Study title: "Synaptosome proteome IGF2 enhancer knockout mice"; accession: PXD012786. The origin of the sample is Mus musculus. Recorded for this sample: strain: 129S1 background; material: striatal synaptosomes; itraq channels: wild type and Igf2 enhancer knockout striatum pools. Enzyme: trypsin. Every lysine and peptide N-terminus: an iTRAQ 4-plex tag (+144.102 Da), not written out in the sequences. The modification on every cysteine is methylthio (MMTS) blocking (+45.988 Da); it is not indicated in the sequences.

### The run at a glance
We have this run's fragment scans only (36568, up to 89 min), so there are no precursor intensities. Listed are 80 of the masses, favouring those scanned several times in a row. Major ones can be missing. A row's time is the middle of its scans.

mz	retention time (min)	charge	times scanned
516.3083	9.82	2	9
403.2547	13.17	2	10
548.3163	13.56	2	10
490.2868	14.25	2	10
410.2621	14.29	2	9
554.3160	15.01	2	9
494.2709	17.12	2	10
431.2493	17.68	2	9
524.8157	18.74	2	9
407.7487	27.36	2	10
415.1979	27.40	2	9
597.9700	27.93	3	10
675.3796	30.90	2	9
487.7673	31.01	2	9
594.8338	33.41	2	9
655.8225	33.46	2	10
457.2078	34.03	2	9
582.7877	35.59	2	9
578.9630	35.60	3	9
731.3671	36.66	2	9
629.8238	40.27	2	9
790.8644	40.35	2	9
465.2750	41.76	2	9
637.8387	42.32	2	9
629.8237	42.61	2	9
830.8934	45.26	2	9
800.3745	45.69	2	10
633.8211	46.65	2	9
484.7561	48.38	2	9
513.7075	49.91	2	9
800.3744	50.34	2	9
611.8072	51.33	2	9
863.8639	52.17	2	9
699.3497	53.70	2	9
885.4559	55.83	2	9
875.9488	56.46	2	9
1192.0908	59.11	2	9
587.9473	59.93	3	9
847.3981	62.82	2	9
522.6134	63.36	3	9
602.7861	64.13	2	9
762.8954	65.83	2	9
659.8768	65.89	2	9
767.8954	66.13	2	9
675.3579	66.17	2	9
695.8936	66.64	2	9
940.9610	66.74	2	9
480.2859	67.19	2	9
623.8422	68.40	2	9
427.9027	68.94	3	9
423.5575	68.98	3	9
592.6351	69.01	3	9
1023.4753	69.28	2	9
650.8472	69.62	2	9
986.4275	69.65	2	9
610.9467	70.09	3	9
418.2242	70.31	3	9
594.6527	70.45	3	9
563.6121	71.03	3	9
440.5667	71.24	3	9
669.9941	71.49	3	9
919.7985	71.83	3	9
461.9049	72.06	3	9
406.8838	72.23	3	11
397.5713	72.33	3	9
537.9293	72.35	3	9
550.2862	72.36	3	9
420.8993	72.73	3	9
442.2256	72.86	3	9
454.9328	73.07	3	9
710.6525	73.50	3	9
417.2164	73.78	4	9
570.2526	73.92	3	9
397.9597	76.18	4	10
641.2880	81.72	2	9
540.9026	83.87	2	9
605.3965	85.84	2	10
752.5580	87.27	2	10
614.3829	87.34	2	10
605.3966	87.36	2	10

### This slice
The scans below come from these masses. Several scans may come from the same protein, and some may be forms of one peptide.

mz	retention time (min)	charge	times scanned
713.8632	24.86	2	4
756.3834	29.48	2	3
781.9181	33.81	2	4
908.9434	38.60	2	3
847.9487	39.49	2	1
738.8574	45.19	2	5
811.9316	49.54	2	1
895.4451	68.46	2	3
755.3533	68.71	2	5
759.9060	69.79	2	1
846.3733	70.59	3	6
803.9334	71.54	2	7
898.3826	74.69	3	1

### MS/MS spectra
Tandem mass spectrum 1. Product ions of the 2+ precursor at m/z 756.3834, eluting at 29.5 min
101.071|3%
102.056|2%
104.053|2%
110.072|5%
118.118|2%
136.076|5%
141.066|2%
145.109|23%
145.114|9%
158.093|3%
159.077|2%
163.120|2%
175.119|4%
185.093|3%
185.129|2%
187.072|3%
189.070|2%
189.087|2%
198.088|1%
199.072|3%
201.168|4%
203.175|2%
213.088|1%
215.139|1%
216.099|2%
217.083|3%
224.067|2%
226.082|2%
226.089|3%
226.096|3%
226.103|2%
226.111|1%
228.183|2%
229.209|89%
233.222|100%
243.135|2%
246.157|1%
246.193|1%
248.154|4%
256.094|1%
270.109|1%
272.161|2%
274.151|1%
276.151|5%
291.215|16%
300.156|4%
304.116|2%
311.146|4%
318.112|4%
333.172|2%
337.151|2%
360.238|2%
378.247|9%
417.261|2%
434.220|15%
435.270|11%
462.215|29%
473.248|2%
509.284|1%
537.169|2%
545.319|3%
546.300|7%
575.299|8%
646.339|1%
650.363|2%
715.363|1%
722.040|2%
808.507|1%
Fragment annotation: 291.215 [y1 +K] | 378.247 [y2 +S] | 435.270 [y3 +G] | 650.363 [y5 +SQ] | 276.151 [b1 +M] | 333.172 [b2 +G] | 462.215 [b3 +E] | 575.299 [b4 +L] | 646.339 [b5 +A] | 360.238 [y2-18] | 417.261 [y3-18] | 545.319 [y4-18] | 546.300 [y4-17] | 715.363 [b6-18] | 248.154 [a1] | 434.220 [a3] | 272.161 [internal-LAS] | 300.156 [internal-GEL] | 304.116 [internal-SES] | 101.071 [immonium Q] | 102.056 [immonium E] | 104.053 [immonium M] | 145.109 [whole tag]
Best candidate: MGELASESQGSK
Match confidence: confident

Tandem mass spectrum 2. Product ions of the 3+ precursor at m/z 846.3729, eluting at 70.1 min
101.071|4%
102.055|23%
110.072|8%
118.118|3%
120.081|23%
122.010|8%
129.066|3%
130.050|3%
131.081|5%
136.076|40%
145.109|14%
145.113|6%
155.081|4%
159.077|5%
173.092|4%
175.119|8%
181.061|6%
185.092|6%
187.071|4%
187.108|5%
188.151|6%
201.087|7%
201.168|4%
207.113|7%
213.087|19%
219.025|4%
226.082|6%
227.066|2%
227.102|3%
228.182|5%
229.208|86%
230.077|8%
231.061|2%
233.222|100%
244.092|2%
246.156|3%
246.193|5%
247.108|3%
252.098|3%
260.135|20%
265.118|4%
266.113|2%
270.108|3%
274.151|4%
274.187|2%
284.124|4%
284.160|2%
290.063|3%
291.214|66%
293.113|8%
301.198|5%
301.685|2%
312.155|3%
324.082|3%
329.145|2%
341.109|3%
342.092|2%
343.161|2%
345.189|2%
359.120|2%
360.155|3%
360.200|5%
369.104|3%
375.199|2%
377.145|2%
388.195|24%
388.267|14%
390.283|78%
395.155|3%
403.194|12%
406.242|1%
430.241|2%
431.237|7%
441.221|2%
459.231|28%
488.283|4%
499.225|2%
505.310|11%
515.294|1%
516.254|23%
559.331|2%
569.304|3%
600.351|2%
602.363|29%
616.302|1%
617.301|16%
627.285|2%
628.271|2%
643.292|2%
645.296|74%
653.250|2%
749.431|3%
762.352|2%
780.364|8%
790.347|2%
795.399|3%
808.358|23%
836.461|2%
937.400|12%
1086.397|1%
Fragment annotation: 291.214 [y1 +K] | 390.283 [y2 +V] | 505.310 [y3 +D] | 602.363 [y4 +P] | 301.685 [y4^2] | 749.431 [y5 +F] | 836.461 [y6 +S] | 260.135 [b1 +D] | 388.195 [b2 +Q] | 459.231 [b3 +A] | 516.254 [b4 +G] | 645.296 [b5 +E] | 808.358 [b6 +Y] | 937.400 [b7 +E] | 1086.397 [b8 +C] | 274.187 [y1-17] | 488.283 [y3-17] | 441.221 [b3-18] | 499.225 [b4-17] | 627.285 [b5-18] | 628.271 [b5-17] | 790.347 [b6-18] | 360.200 [a2] | 431.237 [a3] | 617.301 [a5] | 780.364 [a6] | 129.066 [internal-AG] | 131.081 [internal-SA-28] | 159.077 [internal-SA] | 173.092 [internal-AE-28] | 185.092 [internal-PD-28] | 187.071 [internal-GE] | 187.108 [internal-VS] | 201.087 [internal-AE] | 213.087 [internal-PD] | 226.082 [internal-EN-18] | 230.077 [internal-ND] | 244.092 [internal-EN] | 265.118 [internal-EY-28] | 293.113 [internal-EY] | 312.155 [internal-PDV] | 329.145 [internal-NDV] | 341.109 [internal-END-18] | 359.120 [internal-END] | 360.155 [internal-FPD] | 101.071 [immonium Q] | 102.055 [immonium E] | 120.081 [immonium F] | 136.076 [immonium Y] | 145.109 [whole tag]
Best candidate: DQAGEYECSAENDVSFPDVK
Match confidence: confident

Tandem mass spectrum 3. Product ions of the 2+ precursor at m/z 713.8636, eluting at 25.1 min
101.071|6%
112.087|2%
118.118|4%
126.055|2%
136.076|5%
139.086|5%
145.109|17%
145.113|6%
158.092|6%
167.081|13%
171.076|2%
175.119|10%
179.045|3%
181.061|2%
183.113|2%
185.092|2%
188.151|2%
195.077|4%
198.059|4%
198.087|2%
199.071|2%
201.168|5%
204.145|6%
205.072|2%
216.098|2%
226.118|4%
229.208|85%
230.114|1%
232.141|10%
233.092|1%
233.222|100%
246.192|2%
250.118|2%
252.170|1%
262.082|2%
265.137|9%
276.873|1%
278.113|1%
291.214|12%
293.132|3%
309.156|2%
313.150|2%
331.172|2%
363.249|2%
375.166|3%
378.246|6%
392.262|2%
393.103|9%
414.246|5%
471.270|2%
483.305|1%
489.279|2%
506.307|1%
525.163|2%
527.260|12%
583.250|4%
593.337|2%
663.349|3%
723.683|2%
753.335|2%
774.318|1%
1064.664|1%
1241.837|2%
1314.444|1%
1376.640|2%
Fragment annotation: 291.214 [y1 +K] | 378.246 [y2 +S] | 506.307 [y3 +Q] | 593.337 [y4 +S] | 232.141 [b1 +S] | 489.279 [y3-17] | 414.246 [b3-98] | 204.145 [a1] | 101.071 [immonium Q] | 145.109 [whole tag]
Best candidate: SLS[Phospho]PPQSQSK
Match confidence: probable

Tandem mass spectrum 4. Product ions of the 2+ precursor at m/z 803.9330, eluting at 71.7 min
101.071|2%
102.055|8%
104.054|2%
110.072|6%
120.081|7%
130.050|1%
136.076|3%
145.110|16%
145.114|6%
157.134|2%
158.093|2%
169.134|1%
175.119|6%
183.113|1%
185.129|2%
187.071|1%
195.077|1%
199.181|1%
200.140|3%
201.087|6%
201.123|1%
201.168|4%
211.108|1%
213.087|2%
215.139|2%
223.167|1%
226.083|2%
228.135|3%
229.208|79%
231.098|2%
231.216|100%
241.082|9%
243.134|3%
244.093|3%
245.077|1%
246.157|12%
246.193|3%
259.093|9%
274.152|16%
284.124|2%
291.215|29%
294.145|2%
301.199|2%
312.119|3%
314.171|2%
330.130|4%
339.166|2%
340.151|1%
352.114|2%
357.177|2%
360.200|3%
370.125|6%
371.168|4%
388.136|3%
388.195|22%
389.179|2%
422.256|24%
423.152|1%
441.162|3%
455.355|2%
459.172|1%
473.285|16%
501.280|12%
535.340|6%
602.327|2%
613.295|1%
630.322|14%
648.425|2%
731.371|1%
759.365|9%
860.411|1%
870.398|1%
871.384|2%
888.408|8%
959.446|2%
Fragment annotation: 291.215 [y1 +K] | 422.256 [y2 +M] | 535.340 [y3 +I] | 648.425 [y4 +I] | 274.152 [b1 +E] | 388.195 [b2 +N] | 501.280 [b3 +L] | 630.322 [b4 +E] | 759.365 [b5 +E] | 888.408 [b6 +E] | 959.446 [b7 +A] | 371.168 [b2-17] | 613.295 [b4-17] | 870.398 [b6-18] | 871.384 [b6-17] | 246.157 [a1] | 360.200 [a2] | 473.285 [a3] | 602.327 [a4] | 731.371 [a5] | 860.411 [a6] | 312.119 [internal-EEA-18] | 314.171 [internal-EAI] | 330.130 [internal-EEA] | 339.166 [internal-NLE-18] | 357.177 [internal-NLE] | 370.125 [internal-EEE-18] | 388.136 [internal-EEE] | 459.172 [internal-EEEA] | 102.055 [immonium E] | 104.054 [immonium M] | 145.110 [whole tag]
Best candidate: ENLEEEAIIMK
Match confidence: confident

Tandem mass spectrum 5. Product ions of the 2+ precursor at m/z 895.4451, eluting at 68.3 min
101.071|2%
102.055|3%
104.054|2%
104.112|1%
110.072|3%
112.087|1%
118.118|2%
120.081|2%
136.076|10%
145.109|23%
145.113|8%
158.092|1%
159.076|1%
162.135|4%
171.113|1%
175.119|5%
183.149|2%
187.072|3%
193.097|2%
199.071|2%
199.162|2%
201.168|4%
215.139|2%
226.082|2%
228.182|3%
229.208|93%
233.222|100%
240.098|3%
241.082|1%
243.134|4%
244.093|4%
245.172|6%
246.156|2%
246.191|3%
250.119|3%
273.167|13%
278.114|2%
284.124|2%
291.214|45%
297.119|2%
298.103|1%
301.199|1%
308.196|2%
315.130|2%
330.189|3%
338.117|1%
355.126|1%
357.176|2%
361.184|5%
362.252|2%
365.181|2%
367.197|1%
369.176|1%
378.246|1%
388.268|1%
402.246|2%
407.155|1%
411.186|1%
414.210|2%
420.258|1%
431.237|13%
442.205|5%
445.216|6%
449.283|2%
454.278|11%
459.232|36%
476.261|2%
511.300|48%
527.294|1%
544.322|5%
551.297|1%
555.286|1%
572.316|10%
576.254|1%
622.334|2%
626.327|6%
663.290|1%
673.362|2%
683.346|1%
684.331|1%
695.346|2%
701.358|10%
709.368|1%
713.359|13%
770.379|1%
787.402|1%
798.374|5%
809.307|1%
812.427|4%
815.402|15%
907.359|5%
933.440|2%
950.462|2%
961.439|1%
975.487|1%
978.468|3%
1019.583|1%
Fragment annotation: 291.214 [y1 +K] | 454.278 [y2 +Y] | 511.300 [y3 +G] | 626.327 [y4 +D] | 713.359 [y5 +S] | 812.427 [y6 +V] | 975.487 [y7 +Y] | 273.167 [b1 +Q] | 330.189 [b2 +G] | 459.232 [b3 +E] | 572.316 [b4 +L] | 701.358 [b5 +E] | 815.402 [b6 +N] | 978.468 [b7 +Y] | 695.346 [y5-18] | 442.205 [b3-17] | 555.286 [b4-17] | 683.346 [b5-18] | 684.331 [b5-17] | 798.374 [b6-17] | 961.439 [b7-17] | 245.172 [a1] | 431.237 [a3] | 544.322 [a4] | 673.362 [a5] | 787.402 [a6] | 159.076 [internal-GE-28] | 187.072 [internal-GE] | 215.139 [internal-EL-28] | 226.082 [internal-EN-18] | 243.134 [internal-EL] | 244.093 [internal-EN] | 250.119 [internal-NY-28] | 278.114 [internal-NY] | 357.176 [internal-LEN] | 407.155 [internal-ENY] | 101.071 [immonium Q] | 102.055 [immonium E] | 136.076 [immonium Y] | 145.109 [whole tag]
Best candidate: QGELENYVSDGYK
Match confidence: confident

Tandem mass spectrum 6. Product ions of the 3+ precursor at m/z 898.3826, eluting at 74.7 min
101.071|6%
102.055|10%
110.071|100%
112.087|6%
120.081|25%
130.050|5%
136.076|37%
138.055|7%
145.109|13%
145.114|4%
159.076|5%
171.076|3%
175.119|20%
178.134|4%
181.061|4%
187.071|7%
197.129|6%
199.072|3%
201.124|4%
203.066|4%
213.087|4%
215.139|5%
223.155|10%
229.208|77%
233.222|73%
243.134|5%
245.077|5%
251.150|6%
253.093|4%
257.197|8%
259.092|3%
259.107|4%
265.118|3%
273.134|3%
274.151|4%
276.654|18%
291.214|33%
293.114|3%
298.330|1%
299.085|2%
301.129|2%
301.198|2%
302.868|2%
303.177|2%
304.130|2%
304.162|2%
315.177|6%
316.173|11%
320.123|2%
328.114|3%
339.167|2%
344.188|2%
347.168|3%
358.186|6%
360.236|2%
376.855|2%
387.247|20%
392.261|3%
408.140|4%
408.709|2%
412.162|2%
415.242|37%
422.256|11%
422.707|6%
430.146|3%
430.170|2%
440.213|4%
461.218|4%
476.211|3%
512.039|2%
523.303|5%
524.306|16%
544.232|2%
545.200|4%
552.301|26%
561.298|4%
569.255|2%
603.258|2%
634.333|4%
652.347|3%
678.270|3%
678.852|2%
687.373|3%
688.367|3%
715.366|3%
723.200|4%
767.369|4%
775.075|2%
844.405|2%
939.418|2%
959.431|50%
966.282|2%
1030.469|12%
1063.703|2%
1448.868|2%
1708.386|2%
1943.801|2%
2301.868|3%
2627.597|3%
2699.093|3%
Fragment annotation: 291.214 [y1 +K] | 422.256 [y2 +M] | 523.303 [y3 +T] | 652.347 [y4 +E] | 767.369 [y5 +D] | 939.418 [y7 +GD] | 316.173 [b3 +GGG] | 415.242 [b4 +V] | 552.301 [b5 +H] | 276.654 [b5^2] | 715.366 [b6 +Y] | 358.186 [b6^2] | 844.405 [b7 +E] | 422.707 [b7^2] | 959.431 [b8 +D] | 1030.469 [b9 +A] | 634.333 [y4-18] | 387.247 [a4] | 524.306 [a5] | 687.373 [a6] | 159.076 [internal-DA-28] | 187.071 [internal-DA] | 215.139 [internal-EL-28] | 243.134 [internal-EL] | 245.077 [internal-ED] | 265.118 [internal-YE-28] | 273.134 [internal-HY-28] | 293.114 [internal-YE] | 301.129 [internal-HY] | 320.123 [internal-FGD] | 408.140 [internal-YED] | 412.162 [internal-HYE-18] | 430.170 [internal-HYE] | 545.200 [internal-HYED] | 102.055 [immonium E] | 110.071 [immonium H] | 120.081 [immonium F] | 136.076 [immonium Y] | 145.109 [whole tag]
Best candidate: GGGVHYEDACGELEFGDDETMK
Match confidence: confident

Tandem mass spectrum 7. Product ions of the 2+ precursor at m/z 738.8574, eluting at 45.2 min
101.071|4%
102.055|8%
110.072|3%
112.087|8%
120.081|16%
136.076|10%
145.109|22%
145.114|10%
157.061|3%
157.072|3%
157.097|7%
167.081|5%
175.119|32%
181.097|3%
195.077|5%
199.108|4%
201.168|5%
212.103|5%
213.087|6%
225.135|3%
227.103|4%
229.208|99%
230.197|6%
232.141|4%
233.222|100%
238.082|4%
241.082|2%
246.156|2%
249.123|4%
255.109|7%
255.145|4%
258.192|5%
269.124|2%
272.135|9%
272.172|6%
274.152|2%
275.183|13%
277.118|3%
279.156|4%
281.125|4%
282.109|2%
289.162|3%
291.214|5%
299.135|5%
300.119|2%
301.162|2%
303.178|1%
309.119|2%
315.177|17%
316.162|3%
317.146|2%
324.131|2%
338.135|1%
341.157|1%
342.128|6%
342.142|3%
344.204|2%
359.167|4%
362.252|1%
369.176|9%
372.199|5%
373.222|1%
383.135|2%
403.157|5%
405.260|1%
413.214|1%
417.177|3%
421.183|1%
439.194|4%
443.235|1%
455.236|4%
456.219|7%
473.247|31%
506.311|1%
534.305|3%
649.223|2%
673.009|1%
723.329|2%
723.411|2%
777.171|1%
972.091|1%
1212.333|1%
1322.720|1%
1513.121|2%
Fragment annotation: 175.119 [y1 +R] | 289.162 [y2 +N] | 473.247 [y4 +PS] | 258.192 [b1 +L] | 405.260 [b2 +F] | 534.305 [b3 +E] | 272.135 [y2-17] | 455.236 [y4-18] | 456.219 [y4-17] | 230.197 [a1] | 506.311 [a3] | 281.125 [internal-PSN-18] | 282.109 [internal-DPS-18] | 299.135 [internal-PSN] | 300.119 [internal-DPS] | 342.128 [internal-PED] | 102.055 [immonium E] | 112.087 [immonium R-17] | 120.081 [immonium F] | 145.109 [whole tag]
Best candidate: LFEEPEDPSNR
Match confidence: confident

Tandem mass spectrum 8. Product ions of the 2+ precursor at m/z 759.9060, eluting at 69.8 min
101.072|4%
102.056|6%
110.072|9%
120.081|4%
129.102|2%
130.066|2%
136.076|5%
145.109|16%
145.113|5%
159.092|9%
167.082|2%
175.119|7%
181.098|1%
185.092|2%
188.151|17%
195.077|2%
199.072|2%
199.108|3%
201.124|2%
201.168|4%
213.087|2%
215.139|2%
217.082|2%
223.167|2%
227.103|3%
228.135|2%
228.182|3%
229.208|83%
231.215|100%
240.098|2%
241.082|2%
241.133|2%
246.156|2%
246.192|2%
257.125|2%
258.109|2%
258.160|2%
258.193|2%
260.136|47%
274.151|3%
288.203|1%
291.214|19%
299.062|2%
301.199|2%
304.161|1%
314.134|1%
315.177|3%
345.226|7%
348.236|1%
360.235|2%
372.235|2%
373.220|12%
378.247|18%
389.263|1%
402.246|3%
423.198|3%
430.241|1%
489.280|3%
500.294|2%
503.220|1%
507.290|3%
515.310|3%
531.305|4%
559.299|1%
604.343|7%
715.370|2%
Fragment annotation: 291.214 [y1 +K] | 378.247 [y2 +S] | 507.290 [y3 +E] | 604.343 [y4 +P] | 260.136 [b1 +D] | 373.220 [b2 +I] | 559.299 [b3 +W] | 360.235 [y2-18] | 489.280 [y3-18] | 715.370 [y5-18] | 345.226 [a2] | 531.305 [a3] | 314.134 [internal-PES] | 101.072 [immonium Q] | 102.056 [immonium E] | 159.092 [immonium W] | 145.109 [whole tag]
Best candidate: DIWVQEPESK
Match confidence: confident

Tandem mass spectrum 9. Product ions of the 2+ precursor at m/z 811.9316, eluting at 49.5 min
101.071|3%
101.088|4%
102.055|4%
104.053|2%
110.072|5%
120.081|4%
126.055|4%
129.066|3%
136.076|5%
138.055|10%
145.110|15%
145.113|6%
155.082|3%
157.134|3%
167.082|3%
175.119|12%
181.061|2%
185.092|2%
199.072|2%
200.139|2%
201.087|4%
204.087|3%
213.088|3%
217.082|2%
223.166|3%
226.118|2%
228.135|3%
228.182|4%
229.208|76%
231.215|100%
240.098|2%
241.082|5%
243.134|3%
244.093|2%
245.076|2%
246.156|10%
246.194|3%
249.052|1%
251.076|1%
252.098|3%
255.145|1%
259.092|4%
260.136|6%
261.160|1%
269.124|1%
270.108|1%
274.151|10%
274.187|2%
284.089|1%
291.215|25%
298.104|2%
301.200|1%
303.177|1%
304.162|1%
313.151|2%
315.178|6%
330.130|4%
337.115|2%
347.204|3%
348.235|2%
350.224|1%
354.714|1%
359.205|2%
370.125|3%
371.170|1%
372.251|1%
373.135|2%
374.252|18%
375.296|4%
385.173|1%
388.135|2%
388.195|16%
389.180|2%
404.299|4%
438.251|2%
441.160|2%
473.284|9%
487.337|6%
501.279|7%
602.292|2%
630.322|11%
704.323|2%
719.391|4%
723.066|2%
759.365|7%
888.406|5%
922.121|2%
Against scan 4, this peptide measures about 16.00 Da heavier. The peaks in common include scan 4's b1, b2, b3, b4, b5, b6 and y1. Shifted by that mass: scan 4's y2 to 438.251.
Fragment annotation: 291.215 [y1 +K] | 438.251 [y2 +M[Oxidation]] | 274.151 [b1 +E] | 388.195 [b2 +N] | 501.279 [b3 +L] | 630.322 [b4 +E] | 759.365 [b5 +E] | 888.406 [b6 +E] | 274.187 [y1-17] | 374.252 [y2-64] | 487.337 [y3-64] | 371.170 [b2-17] | 246.156 [a1] | 473.284 [a3] | 330.130 [internal-EEA] | 370.125 [internal-EEE-18] | 388.135 [internal-EEE] | 102.055 [immonium E] | 104.053 [immonium M] | 145.110 [whole tag]
Best candidate: ENLEEEAIIM[Oxidation]K
Match confidence: confident

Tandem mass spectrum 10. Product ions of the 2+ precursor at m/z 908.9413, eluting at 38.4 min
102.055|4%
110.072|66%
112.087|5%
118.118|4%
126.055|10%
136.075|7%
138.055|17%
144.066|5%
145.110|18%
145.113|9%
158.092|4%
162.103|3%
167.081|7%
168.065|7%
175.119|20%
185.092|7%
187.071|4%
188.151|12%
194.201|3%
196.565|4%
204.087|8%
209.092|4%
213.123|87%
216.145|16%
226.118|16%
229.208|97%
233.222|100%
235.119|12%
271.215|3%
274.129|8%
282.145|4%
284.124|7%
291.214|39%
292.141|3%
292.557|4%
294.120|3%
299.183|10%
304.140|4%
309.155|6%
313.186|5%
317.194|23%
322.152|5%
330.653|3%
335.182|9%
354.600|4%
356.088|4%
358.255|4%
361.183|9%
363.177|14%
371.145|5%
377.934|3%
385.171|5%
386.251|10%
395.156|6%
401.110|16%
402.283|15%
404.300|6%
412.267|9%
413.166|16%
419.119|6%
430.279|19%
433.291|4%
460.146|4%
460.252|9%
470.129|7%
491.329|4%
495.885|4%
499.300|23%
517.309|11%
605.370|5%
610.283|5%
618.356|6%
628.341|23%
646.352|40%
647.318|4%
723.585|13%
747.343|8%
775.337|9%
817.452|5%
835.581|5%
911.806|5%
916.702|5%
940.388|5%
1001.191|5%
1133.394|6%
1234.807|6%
Fragment annotation: 213.123 [y2 +PP] | 216.145 [b1 +A] | 317.194 [b2 +T] | 430.279 [b3 +L] | 517.309 [b4 +S] | 646.352 [b5 +E] | 282.145 [y3-18] | 299.183 [b2-18] | 412.267 [b3-18] | 499.300 [b4-18] | 628.341 [b5-18] | 188.151 [a1] | 402.283 [a3] | 618.356 [a5] | 284.124 [internal-EPG] | 304.140 [internal-HPS-18] | 322.152 [internal-HPS] | 363.177 [internal-PQH] | 413.166 [internal-EPGE] | 102.055 [immonium E] | 110.072 [immonium H] | 145.110 [whole tag]
Best candidate: ATLSEPGEEPQHPSPP
Match confidence: probable

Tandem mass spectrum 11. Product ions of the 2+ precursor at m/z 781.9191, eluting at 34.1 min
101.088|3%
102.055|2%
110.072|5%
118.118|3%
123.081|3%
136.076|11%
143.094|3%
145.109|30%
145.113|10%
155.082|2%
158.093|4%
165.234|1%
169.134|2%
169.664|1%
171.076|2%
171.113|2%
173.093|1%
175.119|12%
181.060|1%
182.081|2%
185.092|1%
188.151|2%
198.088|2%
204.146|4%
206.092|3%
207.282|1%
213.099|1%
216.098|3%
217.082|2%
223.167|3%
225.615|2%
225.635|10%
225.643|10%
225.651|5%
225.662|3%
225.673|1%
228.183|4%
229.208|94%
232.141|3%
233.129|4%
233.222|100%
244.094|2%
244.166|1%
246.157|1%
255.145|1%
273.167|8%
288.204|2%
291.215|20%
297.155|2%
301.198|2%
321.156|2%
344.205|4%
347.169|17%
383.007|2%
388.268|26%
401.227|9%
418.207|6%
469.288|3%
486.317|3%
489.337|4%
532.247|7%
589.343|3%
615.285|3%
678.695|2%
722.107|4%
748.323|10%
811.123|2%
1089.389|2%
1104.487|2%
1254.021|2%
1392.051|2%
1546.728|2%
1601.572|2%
Fragment annotation: 291.215 [y1 +K] | 388.268 [y2 +P] | 589.343 [y5 +GGS] | 232.141 [b1 +S] | 347.169 [b2 +D] | 418.207 [b3 +A] | 532.247 [b4 +N] | 748.323 [b6 +TD] | 615.285 [b5-18] | 204.146 [a1] | 145.109 [whole tag]
Best candidate: SDANTDLIGGSPK
Match confidence: confident

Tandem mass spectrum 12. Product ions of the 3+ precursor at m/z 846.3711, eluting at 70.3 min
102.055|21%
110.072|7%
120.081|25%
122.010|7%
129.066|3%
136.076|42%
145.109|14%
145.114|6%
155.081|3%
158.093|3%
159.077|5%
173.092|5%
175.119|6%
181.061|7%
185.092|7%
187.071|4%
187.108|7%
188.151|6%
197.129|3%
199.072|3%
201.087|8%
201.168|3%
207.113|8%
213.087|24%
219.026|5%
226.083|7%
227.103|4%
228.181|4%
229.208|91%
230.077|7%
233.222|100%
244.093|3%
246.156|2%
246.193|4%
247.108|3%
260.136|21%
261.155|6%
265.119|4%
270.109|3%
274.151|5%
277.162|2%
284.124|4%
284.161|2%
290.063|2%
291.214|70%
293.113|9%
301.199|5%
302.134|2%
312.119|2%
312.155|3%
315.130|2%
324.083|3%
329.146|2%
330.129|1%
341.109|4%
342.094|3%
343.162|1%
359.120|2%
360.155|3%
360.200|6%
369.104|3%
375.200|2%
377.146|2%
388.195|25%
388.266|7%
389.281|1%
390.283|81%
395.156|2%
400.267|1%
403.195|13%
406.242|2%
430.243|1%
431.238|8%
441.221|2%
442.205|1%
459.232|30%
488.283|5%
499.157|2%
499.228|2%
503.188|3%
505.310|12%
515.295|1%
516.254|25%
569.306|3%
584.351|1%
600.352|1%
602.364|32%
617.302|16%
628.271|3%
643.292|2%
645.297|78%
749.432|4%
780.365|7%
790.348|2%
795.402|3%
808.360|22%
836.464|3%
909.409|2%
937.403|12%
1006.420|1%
Same precursor as scan 2 and at about the same time. Recurring here: scan 2's b6, b7, y1, y2, y3, y4, y5 and y6.
Fragment annotation: 291.214 [y1 +K] | 390.283 [y2 +V] | 505.310 [y3 +D] | 602.364 [y4 +P] | 749.432 [y5 +F] | 836.464 [y6 +S] | 260.136 [b1 +D] | 388.195 [b2 +Q] | 459.232 [b3 +A] | 516.254 [b4 +G] | 645.297 [b5 +E] | 808.360 [b6 +Y] | 937.403 [b7 +E] | 488.283 [y3-17] | 584.351 [y4-18] | 441.221 [b3-18] | 442.205 [b3-17] | 499.228 [b4-17] | 628.271 [b5-17] | 790.348 [b6-18] | 360.200 [a2] | 431.238 [a3] | 617.302 [a5] | 780.365 [a6] | 909.409 [a7] | 129.066 [internal-AG] | 159.077 [internal-SA] | 173.092 [internal-AE-28] | 185.092 [internal-PD-28] | 187.071 [internal-GE] | 187.108 [internal-VS] | 201.087 [internal-AE] | 213.087 [internal-PD] | 226.083 [internal-EN-18] | 230.077 [internal-ND] | 244.093 [internal-EN] | 265.119 [internal-EY-28] | 284.124 [internal-DVS-18] | 293.113 [internal-EY] | 302.134 [internal-DVS] | 312.155 [internal-PDV] | 315.130 [internal-AEN] | 329.146 [internal-NDV] | 341.109 [internal-END-18] | 359.120 [internal-END] | 360.155 [internal-FPD] | 102.055 [immonium E] | 120.081 [immonium F] | 136.076 [immonium Y] | 145.109 [whole tag]
Best candidate: DQAGEYECSAENDVSFPDVK
Match confidence: confident

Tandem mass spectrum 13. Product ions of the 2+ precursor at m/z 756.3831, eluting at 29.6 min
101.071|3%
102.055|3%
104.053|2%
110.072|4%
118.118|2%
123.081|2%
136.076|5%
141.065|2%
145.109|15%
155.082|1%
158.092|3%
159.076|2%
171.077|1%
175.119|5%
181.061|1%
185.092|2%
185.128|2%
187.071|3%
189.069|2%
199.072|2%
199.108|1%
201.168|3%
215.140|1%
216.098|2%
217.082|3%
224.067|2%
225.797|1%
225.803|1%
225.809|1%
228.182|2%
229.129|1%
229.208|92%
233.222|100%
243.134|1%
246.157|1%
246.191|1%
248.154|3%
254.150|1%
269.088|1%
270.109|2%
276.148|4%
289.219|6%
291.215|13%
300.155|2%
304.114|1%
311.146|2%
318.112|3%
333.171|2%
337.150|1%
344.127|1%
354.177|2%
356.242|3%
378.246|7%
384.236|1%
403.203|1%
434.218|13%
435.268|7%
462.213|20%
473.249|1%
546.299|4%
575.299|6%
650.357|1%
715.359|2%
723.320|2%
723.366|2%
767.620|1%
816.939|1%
Same precursor as scan 1 and at about the same time. The peaks in common include that scan's b1, b2, b3, b4, y1, y2, y3 and y5.
Fragment annotation: 291.215 [y1 +K] | 378.246 [y2 +S] | 435.268 [y3 +G] | 650.357 [y5 +SQ] | 276.148 [b1 +M] | 333.171 [b2 +G] | 462.213 [b3 +E] | 575.299 [b4 +L] | 546.299 [y4-17] | 715.359 [b6-18] | 248.154 [a1] | 434.218 [a3] | 300.155 [internal-GEL] | 304.114 [internal-SES] | 101.071 [immonium Q] | 102.055 [immonium E] | 104.053 [immonium M] | 145.109 [whole tag]
Best candidate: MGELASESQGSK
Match confidence: confident

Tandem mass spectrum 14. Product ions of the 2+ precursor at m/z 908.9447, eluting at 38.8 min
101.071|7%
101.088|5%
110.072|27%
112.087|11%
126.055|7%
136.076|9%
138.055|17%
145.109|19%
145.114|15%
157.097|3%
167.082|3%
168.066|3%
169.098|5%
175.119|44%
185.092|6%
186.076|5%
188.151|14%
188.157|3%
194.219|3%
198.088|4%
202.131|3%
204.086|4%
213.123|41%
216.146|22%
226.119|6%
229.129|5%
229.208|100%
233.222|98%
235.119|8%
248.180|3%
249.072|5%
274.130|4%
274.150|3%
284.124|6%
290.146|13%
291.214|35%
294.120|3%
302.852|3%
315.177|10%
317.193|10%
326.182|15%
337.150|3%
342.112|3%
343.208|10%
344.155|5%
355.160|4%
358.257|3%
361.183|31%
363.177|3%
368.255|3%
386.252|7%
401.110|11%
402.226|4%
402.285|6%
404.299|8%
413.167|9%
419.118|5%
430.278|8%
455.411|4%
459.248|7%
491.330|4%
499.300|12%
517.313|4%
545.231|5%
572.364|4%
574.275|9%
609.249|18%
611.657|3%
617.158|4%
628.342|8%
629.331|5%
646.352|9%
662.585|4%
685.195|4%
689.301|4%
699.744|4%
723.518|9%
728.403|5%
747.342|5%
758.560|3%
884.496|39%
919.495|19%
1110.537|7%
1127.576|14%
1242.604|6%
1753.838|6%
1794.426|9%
The same precursor as scan 10 and at about the same time. Recurring here: that scan's b1, b2, b3, b4, b5 and y2.
Fragment annotation: 213.123 [y2 +PP] | 216.146 [b1 +A] | 317.193 [b2 +T] | 430.278 [b3 +L] | 517.313 [b4 +S] | 646.352 [b5 +E] | 499.300 [b4-18] | 628.342 [b5-18] | 188.151 [a1] | 402.285 [a3] | 101.071 [immonium Q] | 110.072 [immonium H] | 145.109 [whole tag]
Best candidate: ATLSEPGEEPQHPSPP
Match confidence: probable

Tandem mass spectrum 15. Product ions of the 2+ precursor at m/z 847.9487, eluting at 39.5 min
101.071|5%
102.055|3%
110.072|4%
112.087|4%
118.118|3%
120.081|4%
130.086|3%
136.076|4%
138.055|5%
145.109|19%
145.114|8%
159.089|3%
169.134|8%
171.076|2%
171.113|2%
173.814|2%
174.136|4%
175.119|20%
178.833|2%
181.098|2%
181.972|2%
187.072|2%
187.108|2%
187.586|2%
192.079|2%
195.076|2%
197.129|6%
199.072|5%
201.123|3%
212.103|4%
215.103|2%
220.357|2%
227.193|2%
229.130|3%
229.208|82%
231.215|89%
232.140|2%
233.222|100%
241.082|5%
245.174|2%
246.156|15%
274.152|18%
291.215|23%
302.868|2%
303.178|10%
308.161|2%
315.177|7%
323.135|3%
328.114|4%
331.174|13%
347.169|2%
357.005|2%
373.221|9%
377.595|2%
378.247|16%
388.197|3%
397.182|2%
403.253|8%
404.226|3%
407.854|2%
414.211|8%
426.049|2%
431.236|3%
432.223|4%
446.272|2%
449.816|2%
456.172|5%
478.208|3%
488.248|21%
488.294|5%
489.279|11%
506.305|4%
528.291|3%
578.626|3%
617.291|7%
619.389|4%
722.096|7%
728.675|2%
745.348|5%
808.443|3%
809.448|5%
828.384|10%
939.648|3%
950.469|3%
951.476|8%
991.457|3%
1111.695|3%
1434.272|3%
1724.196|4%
Fragment annotation: 291.215 [y1 +K] | 378.247 [y2 +S] | 506.305 [y3 +Q] | 619.389 [y4 +I] | 274.152 [b1 +E] | 373.221 [b2 +V] | 488.248 [b3 +D] | 617.291 [b4 +E] | 745.348 [b5 +Q] | 488.294 [y3-18] | 489.279 [y3-17] | 828.384 [b6-64] | 246.156 [a1] | 101.071 [immonium Q] | 102.055 [immonium E] | 145.109 [whole tag]
Best candidate: EVDEQM[Oxidation]LAIQSK
Match confidence: confident

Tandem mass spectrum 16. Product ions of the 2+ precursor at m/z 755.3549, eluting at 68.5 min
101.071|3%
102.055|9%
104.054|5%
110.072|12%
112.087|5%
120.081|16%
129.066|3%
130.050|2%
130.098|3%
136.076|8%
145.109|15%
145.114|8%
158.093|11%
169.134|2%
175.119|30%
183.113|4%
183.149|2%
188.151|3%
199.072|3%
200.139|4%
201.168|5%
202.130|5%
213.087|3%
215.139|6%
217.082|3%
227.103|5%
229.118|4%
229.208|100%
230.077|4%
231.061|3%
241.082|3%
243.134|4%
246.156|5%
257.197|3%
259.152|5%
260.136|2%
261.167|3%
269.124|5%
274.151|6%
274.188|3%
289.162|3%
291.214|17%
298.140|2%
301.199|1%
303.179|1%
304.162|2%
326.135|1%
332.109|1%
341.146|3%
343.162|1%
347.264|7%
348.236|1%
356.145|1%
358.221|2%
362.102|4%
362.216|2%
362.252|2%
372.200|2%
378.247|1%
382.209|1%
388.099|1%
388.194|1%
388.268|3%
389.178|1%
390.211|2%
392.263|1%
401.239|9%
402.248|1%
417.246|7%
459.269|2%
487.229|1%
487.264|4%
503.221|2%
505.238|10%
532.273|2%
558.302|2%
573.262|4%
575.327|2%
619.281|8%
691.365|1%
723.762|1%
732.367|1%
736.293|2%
Fragment annotation: 175.119 [y1 +R] | 304.162 [y2 +E] | 417.246 [y3 +I] | 532.273 [y4 +D] | 202.130 [b1 +G] | 289.162 [b2 +S] | 390.211 [b3 +T] | 505.238 [b4 +D] | 619.281 [b5 +N] | 732.367 [b6 +L] | 158.093 [y1-17] | 372.200 [b3-18] | 487.229 [b4-18] | 261.167 [a2] | 362.216 [a3] | 343.162 [internal-DNL] | 362.102 [internal-MDD] | 102.055 [immonium E] | 104.054 [immonium M] | 112.087 [immonium R-17] | 145.109 [whole tag]
Best candidate: GSTDNLMDDIER
Match confidence: confident

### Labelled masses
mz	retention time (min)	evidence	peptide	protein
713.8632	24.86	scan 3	SLS[Phospho]PPQSQSK	Baiap2
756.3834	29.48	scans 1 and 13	MGELASESQGSK	Baiap2
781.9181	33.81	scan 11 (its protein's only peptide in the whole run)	SDANTDLIGGSPK	Slc16a1 (rests on one peptide)
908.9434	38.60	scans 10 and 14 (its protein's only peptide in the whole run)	ATLSEPGEEPQHPSPP	Ppp1r1b (rests on one peptide)
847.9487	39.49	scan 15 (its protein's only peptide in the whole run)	EVDEQM[Oxidation]LAIQSK	Tubb3 (rests on one peptide)
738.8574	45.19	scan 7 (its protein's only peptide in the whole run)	LFEEPEDPSNR	Ppp2r2c (or a close relative) (rests on one peptide)
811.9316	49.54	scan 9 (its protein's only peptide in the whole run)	ENLEEEAIIM[Oxidation]K	Ndufa13 (rests on one peptide)
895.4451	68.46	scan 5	QGELENYVSDGYK	Baiap2
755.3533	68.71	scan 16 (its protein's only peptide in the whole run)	GSTDNLMDDIER	Cct8 (rests on one peptide)
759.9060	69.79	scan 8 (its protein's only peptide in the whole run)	DIWVQEPESK	Maoa (rests on one peptide)
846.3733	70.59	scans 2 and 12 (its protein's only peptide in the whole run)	DQAGEYECSAENDVSFPDVK	Negr1 (rests on one peptide)
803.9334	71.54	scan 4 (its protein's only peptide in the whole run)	ENLEEEAIIMK	Ndufa13 (rests on one peptide)
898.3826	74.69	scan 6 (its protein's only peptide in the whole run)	GGGVHYEDACGELEFGDDETMK	Slc8a2 (rests on one peptide)

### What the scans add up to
- Scans 1, 3, 5 and 13: 3 peptides of BAR/IMD domain-containing adapter protein 2 (Baiap2, Q8BKX1). These scans cover residues 59-70, 172-184 and 324-333 of its 535 residues.